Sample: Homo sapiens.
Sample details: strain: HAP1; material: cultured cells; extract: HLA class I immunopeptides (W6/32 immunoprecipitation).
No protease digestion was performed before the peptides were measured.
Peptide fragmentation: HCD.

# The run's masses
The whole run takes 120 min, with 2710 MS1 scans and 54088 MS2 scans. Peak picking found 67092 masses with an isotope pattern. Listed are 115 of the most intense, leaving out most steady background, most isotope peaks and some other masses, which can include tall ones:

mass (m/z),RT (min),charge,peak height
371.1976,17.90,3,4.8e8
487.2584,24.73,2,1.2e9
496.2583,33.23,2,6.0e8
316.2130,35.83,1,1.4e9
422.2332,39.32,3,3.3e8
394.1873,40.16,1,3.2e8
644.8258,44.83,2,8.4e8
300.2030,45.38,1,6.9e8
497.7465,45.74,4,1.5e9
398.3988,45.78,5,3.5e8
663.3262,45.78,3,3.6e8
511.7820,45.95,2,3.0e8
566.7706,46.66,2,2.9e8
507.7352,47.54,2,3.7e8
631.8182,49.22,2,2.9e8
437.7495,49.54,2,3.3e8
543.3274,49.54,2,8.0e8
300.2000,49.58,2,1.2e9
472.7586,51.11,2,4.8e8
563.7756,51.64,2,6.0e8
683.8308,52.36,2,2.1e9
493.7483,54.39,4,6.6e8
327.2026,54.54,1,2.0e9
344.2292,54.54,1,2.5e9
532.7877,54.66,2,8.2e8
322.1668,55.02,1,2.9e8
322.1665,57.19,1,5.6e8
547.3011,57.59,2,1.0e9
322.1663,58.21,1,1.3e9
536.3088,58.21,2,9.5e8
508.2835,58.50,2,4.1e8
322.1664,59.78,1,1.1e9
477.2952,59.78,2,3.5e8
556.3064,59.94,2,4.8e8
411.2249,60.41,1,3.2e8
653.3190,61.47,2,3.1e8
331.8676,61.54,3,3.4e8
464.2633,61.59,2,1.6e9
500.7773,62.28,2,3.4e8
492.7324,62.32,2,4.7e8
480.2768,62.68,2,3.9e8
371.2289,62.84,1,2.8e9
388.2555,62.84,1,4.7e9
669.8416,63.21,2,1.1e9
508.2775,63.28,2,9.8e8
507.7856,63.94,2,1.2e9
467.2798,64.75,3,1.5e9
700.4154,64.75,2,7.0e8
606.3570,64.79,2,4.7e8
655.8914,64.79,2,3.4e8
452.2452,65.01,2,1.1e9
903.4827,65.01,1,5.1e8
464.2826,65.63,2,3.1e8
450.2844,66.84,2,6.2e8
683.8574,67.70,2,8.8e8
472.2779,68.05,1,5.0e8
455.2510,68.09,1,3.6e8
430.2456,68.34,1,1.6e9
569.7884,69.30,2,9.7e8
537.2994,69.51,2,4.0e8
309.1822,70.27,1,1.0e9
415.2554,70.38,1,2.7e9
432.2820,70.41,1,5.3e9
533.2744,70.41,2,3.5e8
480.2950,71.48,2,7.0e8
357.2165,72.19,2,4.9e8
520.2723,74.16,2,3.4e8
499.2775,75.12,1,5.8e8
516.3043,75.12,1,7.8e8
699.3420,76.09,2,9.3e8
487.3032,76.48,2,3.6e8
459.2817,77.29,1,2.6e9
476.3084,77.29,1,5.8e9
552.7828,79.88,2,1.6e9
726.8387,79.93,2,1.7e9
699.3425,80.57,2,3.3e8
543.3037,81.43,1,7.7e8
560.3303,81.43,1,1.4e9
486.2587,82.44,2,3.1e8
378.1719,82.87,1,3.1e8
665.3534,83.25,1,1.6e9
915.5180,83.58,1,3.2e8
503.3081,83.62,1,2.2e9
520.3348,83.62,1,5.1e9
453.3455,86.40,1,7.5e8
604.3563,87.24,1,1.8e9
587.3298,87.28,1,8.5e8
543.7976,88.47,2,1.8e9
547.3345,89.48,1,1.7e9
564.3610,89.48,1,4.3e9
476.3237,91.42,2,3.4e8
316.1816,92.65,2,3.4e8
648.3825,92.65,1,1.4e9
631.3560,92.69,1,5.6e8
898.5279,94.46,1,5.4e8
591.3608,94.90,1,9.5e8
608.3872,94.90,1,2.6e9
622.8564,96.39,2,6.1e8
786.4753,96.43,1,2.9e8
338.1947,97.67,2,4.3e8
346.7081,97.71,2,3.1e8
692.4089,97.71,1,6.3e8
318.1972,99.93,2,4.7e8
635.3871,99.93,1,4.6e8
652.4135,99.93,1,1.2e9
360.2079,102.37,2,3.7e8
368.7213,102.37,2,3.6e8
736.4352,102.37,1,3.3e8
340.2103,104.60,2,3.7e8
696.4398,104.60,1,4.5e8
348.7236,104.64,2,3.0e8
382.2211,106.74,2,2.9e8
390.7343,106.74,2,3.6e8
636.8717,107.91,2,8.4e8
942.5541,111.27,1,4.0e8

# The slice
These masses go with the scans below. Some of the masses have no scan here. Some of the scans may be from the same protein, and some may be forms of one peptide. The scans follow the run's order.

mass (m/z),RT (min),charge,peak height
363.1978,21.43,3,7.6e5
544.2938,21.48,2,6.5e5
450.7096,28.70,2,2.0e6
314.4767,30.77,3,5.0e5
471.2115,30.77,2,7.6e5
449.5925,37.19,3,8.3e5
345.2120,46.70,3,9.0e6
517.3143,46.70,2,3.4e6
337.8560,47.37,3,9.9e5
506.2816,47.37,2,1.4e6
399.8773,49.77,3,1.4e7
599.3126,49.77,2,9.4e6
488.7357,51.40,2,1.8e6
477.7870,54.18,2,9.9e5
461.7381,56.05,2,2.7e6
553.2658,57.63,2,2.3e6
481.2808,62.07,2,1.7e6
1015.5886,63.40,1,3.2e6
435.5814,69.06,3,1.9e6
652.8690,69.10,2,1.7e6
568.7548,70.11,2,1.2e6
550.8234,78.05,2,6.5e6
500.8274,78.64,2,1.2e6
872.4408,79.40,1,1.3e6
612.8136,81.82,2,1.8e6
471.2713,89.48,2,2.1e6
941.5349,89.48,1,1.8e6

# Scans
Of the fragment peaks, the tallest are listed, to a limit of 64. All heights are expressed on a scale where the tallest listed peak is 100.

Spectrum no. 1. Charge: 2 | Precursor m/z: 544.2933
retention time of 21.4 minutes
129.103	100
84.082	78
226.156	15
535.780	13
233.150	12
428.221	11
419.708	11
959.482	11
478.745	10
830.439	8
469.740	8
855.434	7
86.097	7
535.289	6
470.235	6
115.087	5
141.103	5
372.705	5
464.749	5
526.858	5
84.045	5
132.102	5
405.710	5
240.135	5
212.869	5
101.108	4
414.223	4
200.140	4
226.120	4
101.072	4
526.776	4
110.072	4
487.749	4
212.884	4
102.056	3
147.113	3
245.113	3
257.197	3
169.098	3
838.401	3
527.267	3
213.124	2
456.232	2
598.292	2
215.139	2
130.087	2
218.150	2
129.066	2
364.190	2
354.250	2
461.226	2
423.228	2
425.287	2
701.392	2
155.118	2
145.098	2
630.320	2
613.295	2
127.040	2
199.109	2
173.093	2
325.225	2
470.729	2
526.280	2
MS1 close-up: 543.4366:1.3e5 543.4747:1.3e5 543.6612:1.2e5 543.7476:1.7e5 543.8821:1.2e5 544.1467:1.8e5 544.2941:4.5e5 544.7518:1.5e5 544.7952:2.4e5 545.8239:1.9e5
Ion assignments:
| m/z | ion |
|---|---|
| 84.045 | immonium E-H2O |
| 84.082 | immonium K-NH3 |
| 86.097 | immonium L/I |
| 101.072 | immonium Q |
| 101.108 | a1 |
| 102.056 | immonium E |
| 132.102 | y1 |
| 215.139 | y2-H2O |
| 233.150 | y2 |
| 240.135 | b2-H2O |
| 364.190 | b6 2+ |
| 419.708 | b7-NH3 2+ |
| 428.221 | b7 2+ |
| 469.740 | b8-H2O 2+ |
| 470.235 | b8-NH3 2+ |
| 478.745 | b8 2+ |
| 535.289 | precursor-H2O 2+ |
| 535.780 | precursor-NH3 2+ |
| 613.295 | b5-NH3 |
| 630.320 | b5 |
| 701.392 | y6 |
| 830.439 | y7 |
| 838.401 | b7-NH3 |
| 855.434 | b7 |
| 959.482 | y8 |
Peptide: KEERSPQTL (confidence 0.99)
Source protein: Symplekin (SYMPK, Q92797)

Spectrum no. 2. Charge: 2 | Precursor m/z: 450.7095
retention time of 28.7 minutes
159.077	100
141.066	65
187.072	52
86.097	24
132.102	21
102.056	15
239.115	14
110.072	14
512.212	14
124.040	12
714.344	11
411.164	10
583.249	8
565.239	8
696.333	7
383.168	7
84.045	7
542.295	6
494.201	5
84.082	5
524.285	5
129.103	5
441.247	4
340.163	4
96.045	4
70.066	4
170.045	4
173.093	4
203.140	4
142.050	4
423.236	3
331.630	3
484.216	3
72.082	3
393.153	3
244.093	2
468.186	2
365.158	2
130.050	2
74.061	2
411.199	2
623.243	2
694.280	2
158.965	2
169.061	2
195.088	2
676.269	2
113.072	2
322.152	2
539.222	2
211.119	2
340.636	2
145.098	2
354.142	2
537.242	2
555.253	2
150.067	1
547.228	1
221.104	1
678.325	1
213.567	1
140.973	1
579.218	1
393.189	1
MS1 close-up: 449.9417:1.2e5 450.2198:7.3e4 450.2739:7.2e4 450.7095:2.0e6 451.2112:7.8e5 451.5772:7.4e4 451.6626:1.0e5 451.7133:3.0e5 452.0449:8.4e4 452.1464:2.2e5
Ion assignments:
| m/z | ion |
|---|---|
| 74.061 | immonium T |
| 84.045 | immonium E-H2O |
| 86.097 | immonium L/I |
| 102.056 | immonium E |
| 110.072 | immonium H |
| 132.102 | y1 |
| 145.098 | internal TA-CO |
| 159.077 | a2 |
| 169.061 | b2-H2O |
| 173.093 | internal TA |
| 187.072 | b2 |
| 203.140 | y2 |
| 211.119 | internal TH-CO |
| 221.104 | internal TH-H2O |
| 239.115 | internal TH |
| 244.093 | b3 |
| 322.152 | internal THT-H2O |
| 340.163 | internal THT |
| 340.636 | b7-H2O 2+ |
| 354.142 | internal DTH |
| 411.164 | internal GDTH |
| 411.199 | internal THTA |
| 423.236 | y4-H2O |
| 441.247 | y4 |
| 524.285 | y5-H2O |
| 542.295 | y5 |
| 579.218 | b6-H2O |
| 696.333 | y7-H2O |
| 714.344 | y7 |
Peptide: GEGDTHTAL (confidence 0.99)
Source protein: DDB1- and CUL4-associated factor 11 (DCAF11, Q8TEB1)

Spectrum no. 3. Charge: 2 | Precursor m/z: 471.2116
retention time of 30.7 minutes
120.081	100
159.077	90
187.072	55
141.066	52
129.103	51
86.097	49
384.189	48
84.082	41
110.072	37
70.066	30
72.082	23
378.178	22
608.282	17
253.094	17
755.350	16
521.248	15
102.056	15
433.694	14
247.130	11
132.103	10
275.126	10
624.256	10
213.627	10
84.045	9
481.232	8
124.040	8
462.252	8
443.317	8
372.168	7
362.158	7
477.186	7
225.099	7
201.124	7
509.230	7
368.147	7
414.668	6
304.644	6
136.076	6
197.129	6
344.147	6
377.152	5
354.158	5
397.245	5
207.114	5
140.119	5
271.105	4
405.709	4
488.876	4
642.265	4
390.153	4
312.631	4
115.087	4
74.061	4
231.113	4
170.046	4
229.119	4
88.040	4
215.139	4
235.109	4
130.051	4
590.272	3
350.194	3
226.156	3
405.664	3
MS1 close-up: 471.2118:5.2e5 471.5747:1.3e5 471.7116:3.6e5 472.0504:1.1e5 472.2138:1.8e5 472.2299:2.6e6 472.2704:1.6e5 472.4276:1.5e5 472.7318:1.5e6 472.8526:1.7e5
Ion assignments:
| m/z | ion |
|---|---|
| 84.045 | immonium E-H2O |
| 86.097 | immonium L/I |
| 88.040 | immonium D |
| 102.056 | immonium E |
| 110.072 | immonium H |
| 120.081 | immonium F |
| 132.103 | y1 |
| 159.077 | a2 |
| 187.072 | b2 |
| 207.114 | internal FS-CO |
| 225.099 | internal SH |
| 229.119 | y2-H2O |
| 235.109 | internal FS |
| 247.130 | y2 |
| 253.094 | internal HD |
| 275.126 | internal HH |
| 304.644 | y5 2+ |
| 344.147 | internal SHH-H2O |
| 354.158 | internal FSH-H2O |
| 362.158 | internal SHH |
| 372.168 | internal FSH |
| 378.178 | y6 2+ |
| 384.189 | y3 |
| 390.153 | internal HHD |
| 405.664 | b7 2+ |
| 433.694 | y7-H2O 2+ |
| 477.186 | internal SHHD |
| 509.230 | internal FSHH |
| 521.248 | y4 |
| 590.272 | y5-H2O |
| 608.282 | y5 |
| 755.350 | y6 |
Peptide: GEFSHHDL (confidence 0.99)
Source protein: Nuclear pore complex protein Nup107 (NUP107, P57740)

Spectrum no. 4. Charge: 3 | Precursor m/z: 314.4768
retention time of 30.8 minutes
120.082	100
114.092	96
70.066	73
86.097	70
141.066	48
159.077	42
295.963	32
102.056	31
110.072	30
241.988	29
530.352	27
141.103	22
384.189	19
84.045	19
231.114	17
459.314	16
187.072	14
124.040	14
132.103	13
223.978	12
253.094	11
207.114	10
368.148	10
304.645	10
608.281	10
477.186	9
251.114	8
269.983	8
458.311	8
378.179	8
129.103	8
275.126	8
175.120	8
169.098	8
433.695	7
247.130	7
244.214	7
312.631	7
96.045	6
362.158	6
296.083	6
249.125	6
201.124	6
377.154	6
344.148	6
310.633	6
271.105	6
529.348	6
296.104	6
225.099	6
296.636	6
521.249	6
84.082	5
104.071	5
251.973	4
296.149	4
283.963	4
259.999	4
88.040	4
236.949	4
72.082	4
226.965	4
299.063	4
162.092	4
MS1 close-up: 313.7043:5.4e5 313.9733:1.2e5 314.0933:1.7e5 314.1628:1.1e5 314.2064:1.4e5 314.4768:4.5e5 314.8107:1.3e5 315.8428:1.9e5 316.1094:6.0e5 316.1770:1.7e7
Same neutral mass as scan 3, at another charge and at about the same time. Recurring here: that scan's b2, y1, y2, y3, y4, y5, y5 2+ and y6 2+.
Ion assignments:
| m/z | ion |
|---|---|
| 84.045 | immonium E-H2O |
| 86.097 | immonium L/I |
| 88.040 | immonium D |
| 102.056 | immonium E |
| 110.072 | immonium H |
| 114.092 | y1-H2O |
| 120.082 | immonium F |
| 132.103 | y1 |
| 159.077 | a2 |
| 187.072 | b2 |
| 247.130 | y2 |
| 304.645 | y5 2+ |
| 344.148 | internal SHH-H2O |
| 362.158 | internal SHH |
| 378.179 | y6 2+ |
| 384.189 | y3 |
| 433.695 | y7-H2O 2+ |
| 477.186 | internal SHHD |
| 521.249 | y4 |
| 608.281 | y5 |
Peptide: GEFSHHDL (confidence 0.99)
Source protein: Nuclear pore complex protein Nup107 (NUP107, P57740)

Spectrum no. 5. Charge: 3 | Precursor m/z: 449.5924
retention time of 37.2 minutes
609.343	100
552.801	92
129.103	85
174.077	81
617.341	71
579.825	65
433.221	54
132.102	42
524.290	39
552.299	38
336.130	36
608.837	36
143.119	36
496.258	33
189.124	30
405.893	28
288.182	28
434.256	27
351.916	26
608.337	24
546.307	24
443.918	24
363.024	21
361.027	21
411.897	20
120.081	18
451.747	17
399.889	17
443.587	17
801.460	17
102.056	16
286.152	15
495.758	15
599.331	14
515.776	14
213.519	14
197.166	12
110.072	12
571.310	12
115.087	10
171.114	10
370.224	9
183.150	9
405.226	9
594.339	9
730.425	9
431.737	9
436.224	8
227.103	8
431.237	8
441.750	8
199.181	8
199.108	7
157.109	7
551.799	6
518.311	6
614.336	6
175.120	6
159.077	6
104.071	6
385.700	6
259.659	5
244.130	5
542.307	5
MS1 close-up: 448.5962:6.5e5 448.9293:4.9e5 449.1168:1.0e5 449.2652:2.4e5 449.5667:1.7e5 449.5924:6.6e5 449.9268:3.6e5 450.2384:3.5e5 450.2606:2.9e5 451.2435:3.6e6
Ion assignments:
| m/z | ion |
|---|---|
| 102.056 | immonium E |
| 120.081 | immonium F |
| 132.102 | y1 |
| 171.114 | y2-H2O |
| 189.124 | y2 |
| 286.152 | b2 |
| 405.226 | a3 |
| 433.221 | b3 |
| 443.587 | precursor-H2O 3+ |
| 443.918 | precursor-NH3 3+ |
| 451.747 | b7 2+ |
| 515.776 | b8 2+ |
| 518.311 | a4 |
| 542.307 | internal ERQK |
| 546.307 | b4 |
| 571.310 | b9-NH3 2+ |
| 579.825 | b9 2+ |
| 599.331 | b5-H2O |
| 608.337 | b10 2+ |
| 608.837 | b10 2+ isotope |
| 617.341 | b5 |
| 730.425 | y6 |
| 801.460 | y7 |
Peptide: REFIAERQKGL (confidence 0.99)
Source protein: PX domain-containing protein kinase-like protein (PXK, Q7Z7A4)

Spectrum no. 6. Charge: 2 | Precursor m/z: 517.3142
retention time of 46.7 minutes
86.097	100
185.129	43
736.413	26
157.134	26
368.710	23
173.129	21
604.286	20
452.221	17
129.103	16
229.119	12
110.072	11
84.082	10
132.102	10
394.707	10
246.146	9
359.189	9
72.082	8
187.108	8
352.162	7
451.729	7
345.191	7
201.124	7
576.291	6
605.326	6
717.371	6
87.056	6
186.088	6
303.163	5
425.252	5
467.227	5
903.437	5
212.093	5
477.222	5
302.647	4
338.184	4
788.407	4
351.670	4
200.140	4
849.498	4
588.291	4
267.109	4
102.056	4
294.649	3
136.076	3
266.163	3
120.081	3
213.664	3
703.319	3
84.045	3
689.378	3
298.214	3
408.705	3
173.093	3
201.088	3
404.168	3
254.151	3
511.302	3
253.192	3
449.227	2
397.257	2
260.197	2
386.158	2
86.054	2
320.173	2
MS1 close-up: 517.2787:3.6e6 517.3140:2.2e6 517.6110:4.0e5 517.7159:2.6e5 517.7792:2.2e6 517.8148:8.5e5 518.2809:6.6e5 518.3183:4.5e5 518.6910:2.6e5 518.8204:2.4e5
Ion assignments:
| m/z | ion |
|---|---|
| 84.045 | immonium Q-NH3 |
| 84.082 | immonium K-NH3 |
| 86.097 | immonium L/I |
| 87.056 | immonium N |
| 110.072 | immonium H |
| 132.102 | y1 |
| 157.134 | a2 |
| 185.129 | b2 |
| 260.197 | y2 |
| 266.163 | internal HK |
| 298.214 | b3 |
| 368.710 | y6 2+ |
| 397.257 | y3 |
| 425.252 | y7 2+ |
| 477.222 | internal PQNH |
| 511.302 | y4 |
| 736.413 | y6 |
| 849.498 | y7 |
Peptide: ALLPQNHKL (confidence 0.99)
Source protein: Symplekin (SYMPK, Q92797)

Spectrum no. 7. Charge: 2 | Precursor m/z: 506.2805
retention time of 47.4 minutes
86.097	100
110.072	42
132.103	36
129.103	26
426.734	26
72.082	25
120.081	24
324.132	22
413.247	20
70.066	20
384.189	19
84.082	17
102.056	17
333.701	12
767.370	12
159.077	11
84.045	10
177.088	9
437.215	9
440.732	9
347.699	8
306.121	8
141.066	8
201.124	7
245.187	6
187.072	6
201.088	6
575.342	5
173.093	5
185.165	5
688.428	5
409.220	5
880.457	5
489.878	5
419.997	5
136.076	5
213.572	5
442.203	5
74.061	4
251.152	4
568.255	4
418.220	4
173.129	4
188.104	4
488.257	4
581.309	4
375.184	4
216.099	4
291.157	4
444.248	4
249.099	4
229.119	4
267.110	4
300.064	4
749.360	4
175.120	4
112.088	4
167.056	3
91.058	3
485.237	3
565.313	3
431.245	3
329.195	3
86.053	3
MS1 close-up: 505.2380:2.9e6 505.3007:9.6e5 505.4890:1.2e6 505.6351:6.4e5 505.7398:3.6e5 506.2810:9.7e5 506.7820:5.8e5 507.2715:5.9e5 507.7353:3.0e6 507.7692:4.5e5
Ion assignments:
| m/z | ion |
|---|---|
| 84.045 | immonium E-H2O |
| 84.082 | immonium K-NH3 |
| 86.097 | immonium L/I |
| 102.056 | immonium E |
| 110.072 | immonium H |
| 132.103 | y1 |
| 159.077 | a2 |
| 187.072 | b2 |
| 201.124 | internal DL-CO |
| 229.119 | internal DL |
| 245.187 | y2 |
| 249.099 | internal EH-H2O |
| 251.152 | internal HL |
| 267.110 | internal EH |
| 306.121 | b3-H2O |
| 324.132 | b3 |
| 375.184 | b7-H2O 2+ |
| 384.189 | b7 2+ |
| 409.220 | a4 |
| 413.247 | y7 2+ |
| 437.215 | b4 |
| 440.732 | b8 2+ |
| 444.248 | internal LKSD |
| 565.313 | b5 |
| 575.342 | y5 |
| 688.428 | y6 |
| 749.360 | b7-H2O |
| 767.370 | b7 |
| 880.457 | b8 |
Peptide: GEHLKSDLL (confidence 0.99)
Source protein: Myosin-10 (MYH10, P35580)

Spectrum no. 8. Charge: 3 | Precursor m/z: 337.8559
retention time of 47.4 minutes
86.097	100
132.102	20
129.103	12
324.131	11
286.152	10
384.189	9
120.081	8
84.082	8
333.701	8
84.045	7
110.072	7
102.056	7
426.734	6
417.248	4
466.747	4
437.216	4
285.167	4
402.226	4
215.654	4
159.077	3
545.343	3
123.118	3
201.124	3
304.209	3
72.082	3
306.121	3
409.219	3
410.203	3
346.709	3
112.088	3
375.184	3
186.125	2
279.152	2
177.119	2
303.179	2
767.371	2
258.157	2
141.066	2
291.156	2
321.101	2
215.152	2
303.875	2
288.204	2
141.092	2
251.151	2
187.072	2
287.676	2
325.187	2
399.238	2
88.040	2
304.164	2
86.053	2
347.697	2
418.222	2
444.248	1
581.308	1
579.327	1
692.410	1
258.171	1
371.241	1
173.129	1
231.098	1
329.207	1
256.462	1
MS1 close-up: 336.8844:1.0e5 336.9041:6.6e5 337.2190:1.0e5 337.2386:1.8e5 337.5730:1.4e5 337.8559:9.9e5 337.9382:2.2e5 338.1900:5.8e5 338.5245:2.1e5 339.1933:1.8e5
Same neutral mass as scan 7, in a different charge state and at about the same time. Shared peaks include scan 7's b2, b3, b4, b7, b7 2+ and y1.
Ion assignments:
| m/z | ion |
|---|---|
| 84.045 | immonium E-H2O |
| 84.082 | immonium K-NH3 |
| 86.097 | immonium L/I |
| 88.040 | immonium D |
| 102.056 | immonium E |
| 110.072 | immonium H |
| 132.102 | y1 |
| 159.077 | a2 |
| 187.072 | b2 |
| 251.151 | internal HL |
| 306.121 | b3-H2O |
| 324.131 | b3 |
| 375.184 | b7-H2O 2+ |
| 384.189 | b7 2+ |
| 409.219 | a4 |
| 437.216 | b4 |
| 444.248 | internal LKSD |
| 767.371 | b7 |
Peptide: GEHLKSDLL (confidence 0.98)
Source protein: Myosin-10 (MYH10, P35580)

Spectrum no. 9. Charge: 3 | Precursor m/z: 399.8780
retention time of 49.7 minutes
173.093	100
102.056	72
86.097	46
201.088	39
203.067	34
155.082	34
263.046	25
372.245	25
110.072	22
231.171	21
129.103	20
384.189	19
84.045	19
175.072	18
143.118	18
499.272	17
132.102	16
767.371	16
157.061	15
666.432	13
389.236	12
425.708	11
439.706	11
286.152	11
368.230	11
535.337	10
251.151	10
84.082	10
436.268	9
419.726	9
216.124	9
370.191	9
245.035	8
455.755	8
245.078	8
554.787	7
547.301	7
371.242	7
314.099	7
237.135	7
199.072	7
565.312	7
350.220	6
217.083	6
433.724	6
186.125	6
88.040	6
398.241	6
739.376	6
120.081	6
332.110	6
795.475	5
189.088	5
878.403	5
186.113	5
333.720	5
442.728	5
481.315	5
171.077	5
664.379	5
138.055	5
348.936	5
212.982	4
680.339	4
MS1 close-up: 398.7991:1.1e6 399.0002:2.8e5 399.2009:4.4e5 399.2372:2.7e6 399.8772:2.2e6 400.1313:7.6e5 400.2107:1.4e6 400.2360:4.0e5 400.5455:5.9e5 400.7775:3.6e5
Ion assignments:
| m/z | ion |
|---|---|
| 84.045 | immonium E-H2O |
| 84.082 | immonium K-NH3 |
| 86.097 | immonium L/I |
| 88.040 | immonium D |
| 102.056 | immonium E |
| 110.072 | immonium H |
| 132.102 | y1 |
| 173.093 | a2 |
| 201.088 | b2 |
| 231.171 | y2 |
| 314.099 | internal ESD-H2O |
| 332.110 | internal ESD |
| 333.720 | y6 2+ |
| 350.220 | y3-H2O |
| 368.230 | y3 |
| 389.236 | y7-H2O 2+ |
| 398.241 | y7 2+ |
| 436.268 | internal GKLH |
| 455.755 | y8 2+ |
| 481.315 | y4 |
| 499.272 | y9 2+ |
| 554.787 | y10-H2O 2+ |
| 666.432 | y6 |
| 795.475 | y7 |
Peptide: AESDEGKLHVL (confidence 0.99)
Source protein: Nuclear cap-binding protein subunit 1 (NCBP1, Q09161)

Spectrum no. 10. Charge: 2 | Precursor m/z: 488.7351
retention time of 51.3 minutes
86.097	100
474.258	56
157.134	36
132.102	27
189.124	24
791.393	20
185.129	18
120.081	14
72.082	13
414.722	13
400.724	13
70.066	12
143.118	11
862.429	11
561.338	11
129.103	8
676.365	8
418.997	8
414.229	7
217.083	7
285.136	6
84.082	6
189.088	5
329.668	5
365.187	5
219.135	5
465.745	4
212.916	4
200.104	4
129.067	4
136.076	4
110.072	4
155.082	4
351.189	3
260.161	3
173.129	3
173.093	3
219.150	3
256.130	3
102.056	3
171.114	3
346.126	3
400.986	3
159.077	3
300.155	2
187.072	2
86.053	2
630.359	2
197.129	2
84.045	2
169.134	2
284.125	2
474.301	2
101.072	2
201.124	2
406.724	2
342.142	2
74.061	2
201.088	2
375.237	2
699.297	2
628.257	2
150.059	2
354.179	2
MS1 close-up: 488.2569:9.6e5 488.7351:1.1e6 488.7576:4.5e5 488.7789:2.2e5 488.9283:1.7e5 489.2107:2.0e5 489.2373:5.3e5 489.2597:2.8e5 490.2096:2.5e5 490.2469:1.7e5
Ion assignments:
| m/z | ion |
|---|---|
| 74.061 | immonium T |
| 84.045 | immonium E-H2O |
| 86.097 | immonium L/I |
| 102.056 | immonium E |
| 132.102 | y1 |
| 171.114 | y2-H2O |
| 189.088 | a2 |
| 189.124 | y2 |
| 200.104 | internal AGA |
| 217.083 | b2 |
| 260.161 | y3 |
| 346.126 | b3 |
| 628.257 | b7-H2O |
| 699.297 | b8-H2O |
Peptide: SEEATAGAAGL (confidence 0.98)
Source protein: Podocalyxin-like protein 2 (PODXL2, Q9NZ53)

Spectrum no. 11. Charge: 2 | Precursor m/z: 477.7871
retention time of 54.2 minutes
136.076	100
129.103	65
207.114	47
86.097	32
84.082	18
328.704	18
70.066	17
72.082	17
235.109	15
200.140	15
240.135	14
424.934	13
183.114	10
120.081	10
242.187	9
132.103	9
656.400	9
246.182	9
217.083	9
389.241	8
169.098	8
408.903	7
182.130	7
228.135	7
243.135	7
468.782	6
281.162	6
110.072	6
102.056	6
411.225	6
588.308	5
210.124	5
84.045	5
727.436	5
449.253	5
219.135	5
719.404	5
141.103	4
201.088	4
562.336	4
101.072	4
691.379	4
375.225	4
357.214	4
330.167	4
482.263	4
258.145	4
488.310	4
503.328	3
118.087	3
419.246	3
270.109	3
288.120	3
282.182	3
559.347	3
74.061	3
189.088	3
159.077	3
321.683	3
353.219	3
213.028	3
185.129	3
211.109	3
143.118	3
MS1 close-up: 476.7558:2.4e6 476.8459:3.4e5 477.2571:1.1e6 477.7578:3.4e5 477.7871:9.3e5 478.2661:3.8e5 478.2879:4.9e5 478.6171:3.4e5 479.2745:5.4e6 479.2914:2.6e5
Ion assignments:
| m/z | ion |
|---|---|
| 70.066 | immonium P |
| 72.082 | immonium V |
| 84.045 | immonium E-H2O |
| 84.082 | immonium K-NH3 |
| 86.097 | immonium L/I |
| 101.072 | a1 |
| 102.056 | immonium E |
| 118.087 | y1 |
| 200.140 | a2 |
| 210.124 | b2-H2O |
| 211.109 | b2-NH3 |
| 228.135 | b2 |
| 240.135 | internal APA |
| 246.182 | y2 |
| 281.162 | b3-H2O |
| 282.182 | internal PAI |
| 328.704 | y6 2+ |
| 353.219 | internal APAI |
| 357.214 | y3-H2O |
| 375.225 | y3 |
| 411.225 | internal PAIE |
| 419.246 | b8 2+ |
| 449.253 | b5-H2O |
| 468.782 | precursor-H2O 2+ |
| 488.310 | y4 |
| 559.347 | y5 |
| 562.336 | b6-H2O |
| 656.400 | y6 |
| 691.379 | b7-H2O |
| 727.436 | y7 |
Peptide: QVAPAIEKV (confidence 0.99)
Source protein: Microtubule cross-linking factor 1 (MTCL1, Q9Y4B5)

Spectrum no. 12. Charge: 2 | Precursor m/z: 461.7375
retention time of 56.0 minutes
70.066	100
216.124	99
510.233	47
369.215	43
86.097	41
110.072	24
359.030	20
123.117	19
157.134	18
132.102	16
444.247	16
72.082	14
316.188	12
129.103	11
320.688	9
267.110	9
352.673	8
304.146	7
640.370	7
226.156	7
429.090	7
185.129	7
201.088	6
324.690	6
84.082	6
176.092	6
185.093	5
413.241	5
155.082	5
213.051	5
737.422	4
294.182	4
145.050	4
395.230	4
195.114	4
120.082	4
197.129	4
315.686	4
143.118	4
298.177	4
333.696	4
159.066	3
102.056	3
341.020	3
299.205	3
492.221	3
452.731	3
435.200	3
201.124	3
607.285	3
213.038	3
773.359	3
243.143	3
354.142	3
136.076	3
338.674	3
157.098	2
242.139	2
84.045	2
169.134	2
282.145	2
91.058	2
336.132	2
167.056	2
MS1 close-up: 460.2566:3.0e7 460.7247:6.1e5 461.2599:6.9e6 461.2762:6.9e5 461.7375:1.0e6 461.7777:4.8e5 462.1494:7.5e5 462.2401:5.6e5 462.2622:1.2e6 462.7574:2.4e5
Ion assignments:
| m/z | ion |
|---|---|
| 70.066 | immonium P |
| 72.082 | immonium V |
| 84.045 | immonium E-H2O |
| 86.097 | immonium L/I |
| 102.056 | immonium E |
| 110.072 | immonium H |
| 129.103 | internal VG-CO |
| 132.102 | y1 |
| 155.082 | internal GP |
| 157.098 | internal VG |
| 185.093 | internal PS |
| 195.114 | internal PP |
| 201.124 | y2-H2O |
| 267.110 | b2 |
| 282.145 | internal PPS |
| 298.177 | y3-H2O |
| 304.146 | b6 2+ |
| 316.188 | y3 |
| 336.132 | b3-H2O |
| 352.673 | b7 2+ |
| 354.142 | b3 |
| 395.230 | y4-H2O |
| 413.241 | y4 |
| 435.200 | b4-H2O |
| 452.731 | precursor-H2O 2+ |
| 492.221 | b5-H2O |
| 510.233 | b5 |
| 607.285 | b6 |
| 773.359 | b8-H2O |
Peptide: HESVGPPSL (confidence 0.99)
Source protein: Rho GTPase-activating protein 21 (ARHGAP21, Q5T5U3)

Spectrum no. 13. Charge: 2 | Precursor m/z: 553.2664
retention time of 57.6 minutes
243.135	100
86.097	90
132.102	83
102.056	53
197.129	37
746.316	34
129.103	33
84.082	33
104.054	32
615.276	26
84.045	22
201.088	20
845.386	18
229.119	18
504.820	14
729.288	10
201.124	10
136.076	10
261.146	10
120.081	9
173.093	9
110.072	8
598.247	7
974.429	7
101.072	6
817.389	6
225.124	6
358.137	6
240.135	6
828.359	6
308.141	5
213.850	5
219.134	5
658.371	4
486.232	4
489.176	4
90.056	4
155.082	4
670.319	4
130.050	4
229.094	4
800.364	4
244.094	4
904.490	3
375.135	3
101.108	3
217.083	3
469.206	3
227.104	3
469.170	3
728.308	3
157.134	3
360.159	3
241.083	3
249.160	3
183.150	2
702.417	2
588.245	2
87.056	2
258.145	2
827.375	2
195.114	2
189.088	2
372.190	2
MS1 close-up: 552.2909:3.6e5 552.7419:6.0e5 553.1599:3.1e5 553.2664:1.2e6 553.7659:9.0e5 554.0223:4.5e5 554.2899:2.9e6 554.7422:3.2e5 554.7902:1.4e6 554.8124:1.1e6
Ion assignments:
| m/z | ion |
|---|---|
| 84.045 | immonium E-H2O |
| 84.082 | immonium K-NH3 |
| 86.097 | immonium L/I |
| 87.056 | immonium N |
| 101.108 | a1 |
| 102.056 | immonium E |
| 104.054 | immonium M |
| 132.102 | y1 |
| 201.124 | internal VE-CO |
| 229.094 | internal NN |
| 229.119 | internal VE |
| 240.135 | b2-H2O |
| 243.135 | y2-H2O |
| 244.094 | internal EN |
| 258.145 | b2 |
| 261.146 | y2 |
| 308.141 | b5 2+ |
| 358.137 | internal ENN |
| 360.159 | internal EMV |
| 372.190 | b3 |
| 375.135 | internal NEM |
| 469.206 | b4-NH3 |
| 486.232 | b4 |
| 489.176 | internal NNEM |
| 598.247 | b5-NH3 |
| 615.276 | b5 |
| 728.308 | b6-H2O |
| 729.288 | b6-NH3 |
| 746.316 | b6 |
| 817.389 | a7 |
| 827.375 | b7-H2O |
| 828.359 | b7-NH3 |
| 845.386 | b7 |
| 974.429 | b8 |
Peptide: KENNEMVEL (confidence 0.99)
Source protein: Protein bicaudal D homolog 1 (BICD1, Q96G01)

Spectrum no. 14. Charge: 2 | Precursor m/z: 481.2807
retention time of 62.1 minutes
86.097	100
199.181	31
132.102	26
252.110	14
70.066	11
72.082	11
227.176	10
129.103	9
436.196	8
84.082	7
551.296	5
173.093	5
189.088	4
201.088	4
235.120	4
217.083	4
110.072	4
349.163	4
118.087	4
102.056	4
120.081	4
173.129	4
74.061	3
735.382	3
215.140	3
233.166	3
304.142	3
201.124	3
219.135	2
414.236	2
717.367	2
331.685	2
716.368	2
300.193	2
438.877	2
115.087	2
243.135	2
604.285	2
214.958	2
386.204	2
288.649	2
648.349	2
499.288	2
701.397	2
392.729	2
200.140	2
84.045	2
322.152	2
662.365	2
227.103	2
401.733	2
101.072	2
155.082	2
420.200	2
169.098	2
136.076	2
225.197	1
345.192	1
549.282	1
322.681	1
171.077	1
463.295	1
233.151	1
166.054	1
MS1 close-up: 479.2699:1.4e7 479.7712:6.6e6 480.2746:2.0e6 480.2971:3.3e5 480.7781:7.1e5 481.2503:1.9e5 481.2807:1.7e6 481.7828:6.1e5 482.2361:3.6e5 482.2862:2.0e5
Ion assignments:
| m/z | ion |
|---|---|
| 70.066 | immonium P |
| 86.097 | immonium L/I |
| 110.072 | immonium H |
| 132.102 | y1 |
| 169.098 | internal PA |
| 173.129 | internal LS-CO |
| 199.181 | a2 |
| 201.124 | internal LS |
| 227.176 | b2 |
| 235.120 | internal PH |
| 252.110 | internal HN |
| 300.193 | y3 |
| 304.142 | internal SPH-H2O |
| 322.152 | internal SPH |
| 322.681 | b6-H2O 2+ |
| 331.685 | b6 2+ |
| 349.163 | internal PHN |
| 414.236 | y4 |
| 420.200 | internal HNPA |
| 436.196 | internal SPHN |
| 551.296 | y5 |
| 648.349 | y6 |
| 662.365 | b6 |
| 717.367 | y7-H2O |
| 735.382 | y7 |
Peptide: LLSPHNPAL (confidence 0.99)
Source protein: Large ribosomal subunit protein mL65 (MRPS30, Q9NP92)

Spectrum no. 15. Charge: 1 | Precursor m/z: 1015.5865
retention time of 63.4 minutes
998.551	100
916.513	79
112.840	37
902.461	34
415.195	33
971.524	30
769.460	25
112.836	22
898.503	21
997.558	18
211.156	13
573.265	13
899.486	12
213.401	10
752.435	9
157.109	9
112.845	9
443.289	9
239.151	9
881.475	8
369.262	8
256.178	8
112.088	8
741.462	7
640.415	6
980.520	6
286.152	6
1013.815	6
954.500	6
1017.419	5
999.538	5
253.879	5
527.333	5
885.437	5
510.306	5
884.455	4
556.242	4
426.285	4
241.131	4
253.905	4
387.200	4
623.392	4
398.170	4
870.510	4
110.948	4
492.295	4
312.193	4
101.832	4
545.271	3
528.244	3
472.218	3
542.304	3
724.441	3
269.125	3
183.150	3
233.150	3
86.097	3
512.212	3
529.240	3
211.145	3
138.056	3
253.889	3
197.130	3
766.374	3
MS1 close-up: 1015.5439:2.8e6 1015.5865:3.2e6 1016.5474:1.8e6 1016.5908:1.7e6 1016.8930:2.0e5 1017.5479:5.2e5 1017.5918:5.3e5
Ion assignments:
| m/z | ion |
|---|---|
| 86.097 | immonium L/I |
| 112.088 | immonium R-NH3 |
| 256.178 | b2 |
| 369.262 | b3 |
| 426.285 | b4 |
| 510.306 | b5-NH3 |
| 527.333 | b5 |
| 623.392 | b6-NH3 |
| 640.415 | b6 |
| 741.462 | a7 |
| 752.435 | b7-NH3 |
| 769.460 | b7 |
| 870.510 | a8 |
| 881.475 | b8-NH3 |
| 898.503 | b8 |
| 998.551 | precursor-NH3 |
Peptide: RVIGTLEEV (confidence 0.99)
Source protein: Ran GTPase-activating protein 1 (RANGAP1, P46060)
Likely interfering peptide: REEGTPLTL (1+, m/z 1015.55): y2 233.150, b2 286.152, b3 415.195, y4 443.289, b4 472.218, b5 573.265, b8 884.455

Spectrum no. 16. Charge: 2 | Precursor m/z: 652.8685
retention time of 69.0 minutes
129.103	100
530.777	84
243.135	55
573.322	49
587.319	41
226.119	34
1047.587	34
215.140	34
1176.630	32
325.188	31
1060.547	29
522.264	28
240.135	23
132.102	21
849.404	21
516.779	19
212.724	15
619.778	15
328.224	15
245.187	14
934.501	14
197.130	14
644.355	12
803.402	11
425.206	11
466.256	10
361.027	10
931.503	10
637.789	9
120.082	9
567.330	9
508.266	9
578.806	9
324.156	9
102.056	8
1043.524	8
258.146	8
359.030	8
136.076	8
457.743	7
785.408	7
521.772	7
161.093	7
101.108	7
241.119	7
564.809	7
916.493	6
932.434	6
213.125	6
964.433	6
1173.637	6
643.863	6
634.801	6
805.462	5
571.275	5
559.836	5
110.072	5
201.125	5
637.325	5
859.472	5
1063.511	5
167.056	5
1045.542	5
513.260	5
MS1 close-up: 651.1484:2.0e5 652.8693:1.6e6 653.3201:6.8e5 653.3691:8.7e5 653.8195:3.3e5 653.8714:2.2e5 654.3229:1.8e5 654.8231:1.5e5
Ion assignments:
| m/z | ion |
|---|---|
| 101.108 | a1 |
| 102.056 | immonium E |
| 120.082 | immonium F |
| 132.102 | y1 |
| 215.140 | internal EI-CO |
| 240.135 | b2-H2O |
| 241.119 | b2-NH3 |
| 243.135 | internal EI |
| 245.187 | y2 |
| 258.146 | b2 |
| 457.743 | b7-NH3 2+ |
| 466.256 | b7 2+ |
| 521.772 | b8-H2O 2+ |
| 522.264 | b8-NH3 2+ |
| 530.777 | b8 2+ |
| 578.806 | b9-NH3 2+ |
| 587.319 | b9 2+ |
| 643.863 | precursor-H2O 2+ |
| 644.355 | precursor-NH3 2+ |
| 805.462 | y6 |
| 916.493 | y7-H2O |
| 931.503 | b7 |
| 934.501 | y7 |
| 1043.524 | b8-NH3 |
| 1047.587 | y8 |
| 1060.547 | b8 |
| 1173.637 | b9 |
| 1176.630 | y9 |
Peptide: KEIERFQEIL (confidence 0.99)
Source protein: Kinesin-like protein KIF18A (KIF18A, Q8NI77)

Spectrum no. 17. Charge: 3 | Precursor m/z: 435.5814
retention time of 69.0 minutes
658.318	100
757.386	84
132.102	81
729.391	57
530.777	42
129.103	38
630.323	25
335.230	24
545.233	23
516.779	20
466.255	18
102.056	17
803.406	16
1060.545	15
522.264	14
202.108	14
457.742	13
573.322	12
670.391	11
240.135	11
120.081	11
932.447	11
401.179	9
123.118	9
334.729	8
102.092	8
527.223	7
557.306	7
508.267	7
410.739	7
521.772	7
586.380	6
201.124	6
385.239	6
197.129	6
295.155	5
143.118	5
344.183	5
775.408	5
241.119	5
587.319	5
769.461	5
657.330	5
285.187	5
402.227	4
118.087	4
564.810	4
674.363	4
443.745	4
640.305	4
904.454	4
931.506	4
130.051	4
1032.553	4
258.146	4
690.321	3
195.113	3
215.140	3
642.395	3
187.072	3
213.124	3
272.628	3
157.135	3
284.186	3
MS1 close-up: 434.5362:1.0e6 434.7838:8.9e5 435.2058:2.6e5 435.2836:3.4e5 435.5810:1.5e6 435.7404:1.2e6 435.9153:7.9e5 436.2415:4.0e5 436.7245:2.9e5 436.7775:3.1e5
The same neutral mass as scan 16, at another charge and at about the same time. Shared peaks include that scan's b2, b7, b7 2+, b8, b8 2+, b9 2+ and y1.
Ion assignments:
| m/z | ion |
|---|---|
| 102.056 | immonium E |
| 120.081 | immonium F |
| 132.102 | y1 |
| 240.135 | b2-H2O |
| 241.119 | b2-NH3 |
| 258.146 | b2 |
| 402.227 | b6 2+ |
| 457.742 | b7-NH3 2+ |
| 466.255 | b7 2+ |
| 521.772 | b8-H2O 2+ |
| 522.264 | b8-NH3 2+ |
| 530.777 | b8 2+ |
| 587.319 | b9 2+ |
| 931.506 | b7 |
| 1032.553 | a8 |
| 1060.545 | b8 |
Peptide: KEIERFQEIL (confidence 0.99)
Source protein: Kinesin-like protein KIF18A (KIF18A, Q8NI77)

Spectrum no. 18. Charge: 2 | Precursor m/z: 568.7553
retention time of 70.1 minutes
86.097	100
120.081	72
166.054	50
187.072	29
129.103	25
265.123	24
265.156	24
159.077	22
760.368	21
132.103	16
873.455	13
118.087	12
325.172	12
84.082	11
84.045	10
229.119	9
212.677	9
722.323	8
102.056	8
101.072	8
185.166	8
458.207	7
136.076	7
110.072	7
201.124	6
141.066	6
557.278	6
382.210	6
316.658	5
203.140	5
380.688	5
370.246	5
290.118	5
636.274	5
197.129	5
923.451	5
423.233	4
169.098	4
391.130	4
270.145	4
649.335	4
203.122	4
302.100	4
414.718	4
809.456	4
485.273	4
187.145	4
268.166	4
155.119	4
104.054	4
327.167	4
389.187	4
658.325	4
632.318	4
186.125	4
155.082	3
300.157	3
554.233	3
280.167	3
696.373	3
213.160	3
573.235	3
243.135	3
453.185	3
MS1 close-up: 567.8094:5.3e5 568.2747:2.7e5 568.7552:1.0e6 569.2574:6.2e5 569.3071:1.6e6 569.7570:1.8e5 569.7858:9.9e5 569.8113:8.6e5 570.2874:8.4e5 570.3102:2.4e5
Ion assignments:
| m/z | ion |
|---|---|
| 84.045 | immonium E-H2O |
| 86.097 | immonium L/I |
| 102.056 | immonium E |
| 104.054 | immonium M |
| 159.077 | a2 |
| 166.054 | y1 |
| 187.072 | b2 |
| 201.124 | y2-CH4SO |
| 265.123 | y2 |
| 270.145 | internal PAT |
| 290.118 | internal TGM |
| 300.157 | b3 |
| 327.167 | internal PATG |
| 389.187 | y4-CH4SO |
| 453.185 | y4 |
| 458.207 | internal PATGM |
| 554.233 | y5 |
| 557.278 | internal PATGMV |
| 658.325 | y7-CH4SO |
| 722.323 | y7 |
Peptide: GEIDPATGMVM[Oxidation] (confidence 0.99)
Source protein: 6-pyruvoyl tetrahydrobiopterin synthase (PTS, Q03393)

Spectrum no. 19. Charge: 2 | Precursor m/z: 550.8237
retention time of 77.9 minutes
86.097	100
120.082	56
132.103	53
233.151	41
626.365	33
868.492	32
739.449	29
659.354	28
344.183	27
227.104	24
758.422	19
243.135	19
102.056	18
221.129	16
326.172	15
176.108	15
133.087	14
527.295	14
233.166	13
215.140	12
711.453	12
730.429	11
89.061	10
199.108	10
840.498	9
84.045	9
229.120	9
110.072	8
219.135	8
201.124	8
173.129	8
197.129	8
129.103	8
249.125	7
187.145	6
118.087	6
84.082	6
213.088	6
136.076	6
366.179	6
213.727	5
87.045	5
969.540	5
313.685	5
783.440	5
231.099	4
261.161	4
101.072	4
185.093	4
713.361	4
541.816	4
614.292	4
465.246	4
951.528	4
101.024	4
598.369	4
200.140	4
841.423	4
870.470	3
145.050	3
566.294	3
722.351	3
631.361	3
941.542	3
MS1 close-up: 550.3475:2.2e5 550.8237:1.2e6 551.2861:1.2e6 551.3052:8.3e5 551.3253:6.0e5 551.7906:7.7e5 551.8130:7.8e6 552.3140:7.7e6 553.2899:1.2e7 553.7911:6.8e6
Ion assignments:
| m/z | ion |
|---|---|
| 84.045 | immonium E-H2O |
| 86.097 | immonium L/I |
| 101.072 | immonium Q |
| 102.056 | immonium E |
| 132.103 | y1 |
| 201.124 | internal EV-CO |
| 213.088 | internal ET-H2O |
| 215.140 | y2-H2O |
| 229.120 | internal EV |
| 231.099 | internal ET |
| 233.151 | y2 |
| 243.135 | internal IE |
| 313.685 | b5 2+ |
| 344.183 | y3-H2O |
| 527.295 | b4 |
| 541.816 | precursor-H2O 2+ |
| 598.369 | a5 |
| 626.365 | b5 |
| 711.453 | a6 |
| 739.449 | b6 |
| 840.498 | a7 |
| 868.492 | b7 |
| 941.542 | a8 |
| 951.528 | b8-H2O |
| 969.540 | b8 |
Peptide: RLQEVIETL (confidence 0.99)
Source protein: 26S proteasome non-ATPase regulatory subunit 12 (PSMD12, O00232)

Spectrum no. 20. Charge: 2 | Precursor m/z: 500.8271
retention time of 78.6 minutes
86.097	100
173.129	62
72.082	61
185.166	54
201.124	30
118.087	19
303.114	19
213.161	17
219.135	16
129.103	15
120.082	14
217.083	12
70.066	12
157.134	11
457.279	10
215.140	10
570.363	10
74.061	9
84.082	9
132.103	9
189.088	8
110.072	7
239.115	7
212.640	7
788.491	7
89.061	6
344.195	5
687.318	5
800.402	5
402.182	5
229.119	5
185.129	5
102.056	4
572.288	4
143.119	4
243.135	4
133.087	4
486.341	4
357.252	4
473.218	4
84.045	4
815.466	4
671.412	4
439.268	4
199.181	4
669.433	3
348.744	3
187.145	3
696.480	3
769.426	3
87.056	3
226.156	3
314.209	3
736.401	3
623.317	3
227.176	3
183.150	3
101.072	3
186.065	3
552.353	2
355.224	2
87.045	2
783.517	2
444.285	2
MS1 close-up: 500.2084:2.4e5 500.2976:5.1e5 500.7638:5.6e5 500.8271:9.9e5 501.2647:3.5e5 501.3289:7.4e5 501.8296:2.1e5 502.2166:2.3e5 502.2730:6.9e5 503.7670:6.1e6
Ion assignments:
| m/z | ion |
|---|---|
| 72.082 | immonium V |
| 74.061 | immonium T |
| 84.082 | immonium K-NH3 |
| 86.097 | immonium L/I |
| 87.056 | immonium N |
| 118.087 | y1 |
| 185.166 | a2 |
| 187.145 | internal LT-CO |
| 199.181 | internal LL-CO |
| 201.124 | y2-H2O |
| 213.161 | b2 |
| 215.140 | internal LT |
| 219.135 | y2 |
| 227.176 | internal LL |
| 314.209 | b3 |
| 344.195 | internal TNK |
| 457.279 | internal LTNK |
| 669.433 | b6 |
| 788.491 | y7 |
Peptide: VLTNKLLTV (confidence 0.98)
Source protein: Phosphatidylinositol N-acetylglucosaminyltransferase subunit A (PIGA, P37287)

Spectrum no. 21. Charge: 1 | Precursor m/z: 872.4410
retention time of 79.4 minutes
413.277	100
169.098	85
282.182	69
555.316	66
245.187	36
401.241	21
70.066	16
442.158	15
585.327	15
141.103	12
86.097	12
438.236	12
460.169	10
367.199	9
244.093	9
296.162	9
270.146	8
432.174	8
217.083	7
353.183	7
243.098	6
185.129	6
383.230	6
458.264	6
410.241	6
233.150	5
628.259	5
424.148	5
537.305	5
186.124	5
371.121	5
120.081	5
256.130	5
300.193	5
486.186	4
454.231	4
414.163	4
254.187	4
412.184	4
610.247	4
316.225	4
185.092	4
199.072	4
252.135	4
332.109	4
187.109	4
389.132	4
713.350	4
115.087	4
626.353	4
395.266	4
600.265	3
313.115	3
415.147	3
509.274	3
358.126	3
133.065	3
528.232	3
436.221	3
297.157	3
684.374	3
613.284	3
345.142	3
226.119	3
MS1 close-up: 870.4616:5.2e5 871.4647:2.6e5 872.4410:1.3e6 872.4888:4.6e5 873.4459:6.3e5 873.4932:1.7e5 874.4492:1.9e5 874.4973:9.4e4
Ion assignments:
| m/z | ion |
|---|---|
| 70.066 | immonium P |
| 86.097 | immonium L/I |
| 217.083 | b2 |
| 226.119 | internal GAP |
| 244.093 | internal DGA |
| 245.187 | y2 |
| 282.182 | internal PAL |
| 297.157 | internal GAPA |
| 316.225 | y3 |
| 332.109 | b3 |
| 371.121 | b4-H2O |
| 389.132 | b4 |
| 395.266 | y4-H2O |
| 413.277 | y4 |
| 432.174 | a5 |
| 442.158 | b5-H2O |
| 460.169 | b5 |
| 600.265 | a7 |
| 610.247 | b7-H2O |
| 628.259 | b7 |
Peptide: SEDGAPALL (confidence 0.99)
Source protein: Frizzled-2 (FZD2, Q14332)

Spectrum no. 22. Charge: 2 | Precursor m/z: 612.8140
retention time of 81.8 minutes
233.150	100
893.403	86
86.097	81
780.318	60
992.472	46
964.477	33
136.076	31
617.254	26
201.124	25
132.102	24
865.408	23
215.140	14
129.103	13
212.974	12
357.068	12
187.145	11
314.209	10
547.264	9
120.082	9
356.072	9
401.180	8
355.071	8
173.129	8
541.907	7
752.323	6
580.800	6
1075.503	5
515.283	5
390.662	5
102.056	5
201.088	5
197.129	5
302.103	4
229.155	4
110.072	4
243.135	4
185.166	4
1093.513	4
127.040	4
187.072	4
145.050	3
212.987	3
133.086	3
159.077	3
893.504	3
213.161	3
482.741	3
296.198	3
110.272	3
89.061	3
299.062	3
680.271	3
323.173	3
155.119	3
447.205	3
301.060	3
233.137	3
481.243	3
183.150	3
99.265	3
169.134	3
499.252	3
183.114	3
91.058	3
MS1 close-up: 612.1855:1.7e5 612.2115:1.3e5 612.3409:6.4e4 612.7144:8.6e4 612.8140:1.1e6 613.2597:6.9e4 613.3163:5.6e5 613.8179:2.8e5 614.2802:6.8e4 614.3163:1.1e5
Ion assignments:
| m/z | ion |
|---|---|
| 86.097 | immonium L/I |
| 102.056 | immonium E |
| 132.102 | y1 |
| 136.076 | immonium Y |
| 173.129 | internal VT-CO |
| 183.114 | internal VT-H2O |
| 185.166 | internal LV-CO |
| 201.124 | internal VT |
| 213.161 | internal LV |
| 215.140 | y2-H2O |
| 233.150 | y2 |
| 314.209 | y3-H2O |
| 390.662 | b6 2+ |
| 401.180 | b3 |
| 447.205 | b7 2+ |
| 547.264 | b9 2+ |
| 617.254 | b5 |
| 752.323 | a6 |
| 780.318 | b6 |
| 865.408 | a7 |
| 893.403 | b7 |
| 964.477 | a8 |
| 992.472 | b8 |
| 1075.503 | b9-H2O |
| 1093.513 | b9 |
Peptide: REDSEYLVTL (confidence 0.99)
Source protein: Microtubule cross-linking factor 1 (MTCL1, Q9Y4B5)

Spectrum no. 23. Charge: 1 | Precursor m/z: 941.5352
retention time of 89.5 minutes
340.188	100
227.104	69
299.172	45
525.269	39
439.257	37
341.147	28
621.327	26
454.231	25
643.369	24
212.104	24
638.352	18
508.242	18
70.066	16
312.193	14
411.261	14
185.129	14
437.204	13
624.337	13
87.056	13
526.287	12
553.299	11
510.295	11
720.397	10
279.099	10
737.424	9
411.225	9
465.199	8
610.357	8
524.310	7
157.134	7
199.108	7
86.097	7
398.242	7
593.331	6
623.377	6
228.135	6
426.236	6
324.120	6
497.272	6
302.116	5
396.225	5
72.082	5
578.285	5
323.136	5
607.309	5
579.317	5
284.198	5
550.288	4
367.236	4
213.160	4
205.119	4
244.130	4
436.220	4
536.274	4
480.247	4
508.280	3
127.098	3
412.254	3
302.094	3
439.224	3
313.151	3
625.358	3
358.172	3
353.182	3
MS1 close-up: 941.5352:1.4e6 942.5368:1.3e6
Ion assignments:
| m/z | ion |
|---|---|
| 70.066 | immonium P |
| 72.082 | immonium V |
| 86.097 | immonium L/I |
| 87.056 | immonium N |
| 157.134 | a2 |
| 185.129 | b2 |
| 205.119 | y2 |
| 299.172 | b3 |
| 323.136 | internal NPE-H2O |
| 340.188 | internal PEI |
| 341.147 | internal NPE |
| 396.225 | b4 |
| 439.257 | internal PEIV |
| 454.231 | internal LNPE |
| 497.272 | a5 |
| 508.242 | b5-NH3 |
| 525.269 | b5 |
| 526.287 | internal PEIVS |
| 610.357 | a6 |
| 621.327 | b6-NH3 |
| 625.358 | y6-H2O |
| 638.352 | b6 |
| 643.369 | y6 |
| 720.397 | b7-NH3 |
| 737.424 | b7 |
Peptide: ALNPEIVSV (confidence 0.99)
Source protein: Phosphatidylinositol N-acetylglucosaminyltransferase subunit A (PIGA, P37287)

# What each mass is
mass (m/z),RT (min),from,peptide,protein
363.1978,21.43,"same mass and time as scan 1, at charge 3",KEERSPQTL,SYMPK
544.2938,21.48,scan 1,KEERSPQTL,SYMPK
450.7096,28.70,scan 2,GEGDTHTAL,DCAF11
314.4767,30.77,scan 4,GEFSHHDL,NUP107
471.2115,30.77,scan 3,GEFSHHDL,NUP107
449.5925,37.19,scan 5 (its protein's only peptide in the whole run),REFIAERQKGL,PXK (rests on one peptide)
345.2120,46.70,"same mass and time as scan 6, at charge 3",ALLPQNHKL,SYMPK
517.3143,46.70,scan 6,ALLPQNHKL,SYMPK
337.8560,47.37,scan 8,GEHLKSDLL,MYH10
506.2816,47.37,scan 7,GEHLKSDLL,MYH10
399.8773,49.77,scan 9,AESDEGKLHVL,NCBP1
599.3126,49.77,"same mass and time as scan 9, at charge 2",AESDEGKLHVL,NCBP1
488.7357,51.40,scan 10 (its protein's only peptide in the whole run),SEEATAGAAGL,PODXL2 (rests on one peptide)
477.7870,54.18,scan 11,QVAPAIEKV,MTCL1
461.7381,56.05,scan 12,HESVGPPSL,ARHGAP21
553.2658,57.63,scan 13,KENNEMVEL,BICD1
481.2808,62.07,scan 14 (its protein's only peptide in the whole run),LLSPHNPAL,MRPS30 (rests on one peptide)
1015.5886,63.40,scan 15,RVIGTLEEV,RANGAP1
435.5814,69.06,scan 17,KEIERFQEIL,KIF18A
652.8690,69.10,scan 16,KEIERFQEIL,KIF18A
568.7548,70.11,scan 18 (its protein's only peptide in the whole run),GEIDPATGMVM[Oxidation],PTS (rests on one peptide)
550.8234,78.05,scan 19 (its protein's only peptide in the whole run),RLQEVIETL,PSMD12 (rests on one peptide)
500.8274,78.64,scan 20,VLTNKLLTV,PIGA
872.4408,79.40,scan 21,SEDGAPALL,FZD2
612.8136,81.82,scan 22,REDSEYLVTL,MTCL1
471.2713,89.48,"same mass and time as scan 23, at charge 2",ALNPEIVSV,PIGA
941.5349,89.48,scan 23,ALNPEIVSV,PIGA

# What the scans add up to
- Scans 1 and 6: 2 peptides of Symplekin (SYMPK, Q92797). These scans cover residues 796-804 and 1239-1247 of its 1274 residues.
- Scans 11 and 22: 2 peptides of Microtubule cross-linking factor 1 (MTCL1, Q9Y4B5). These scans cover residues 808-817 and 1688-1696 of its 1905 residues.
- Scans 20 and 23: 2 peptides of Phosphatidylinositol N-acetylglucosaminyltransferase subunit A (PIGA, P37287). These scans cover residues 165-173 and 197-205 of its 484 residues.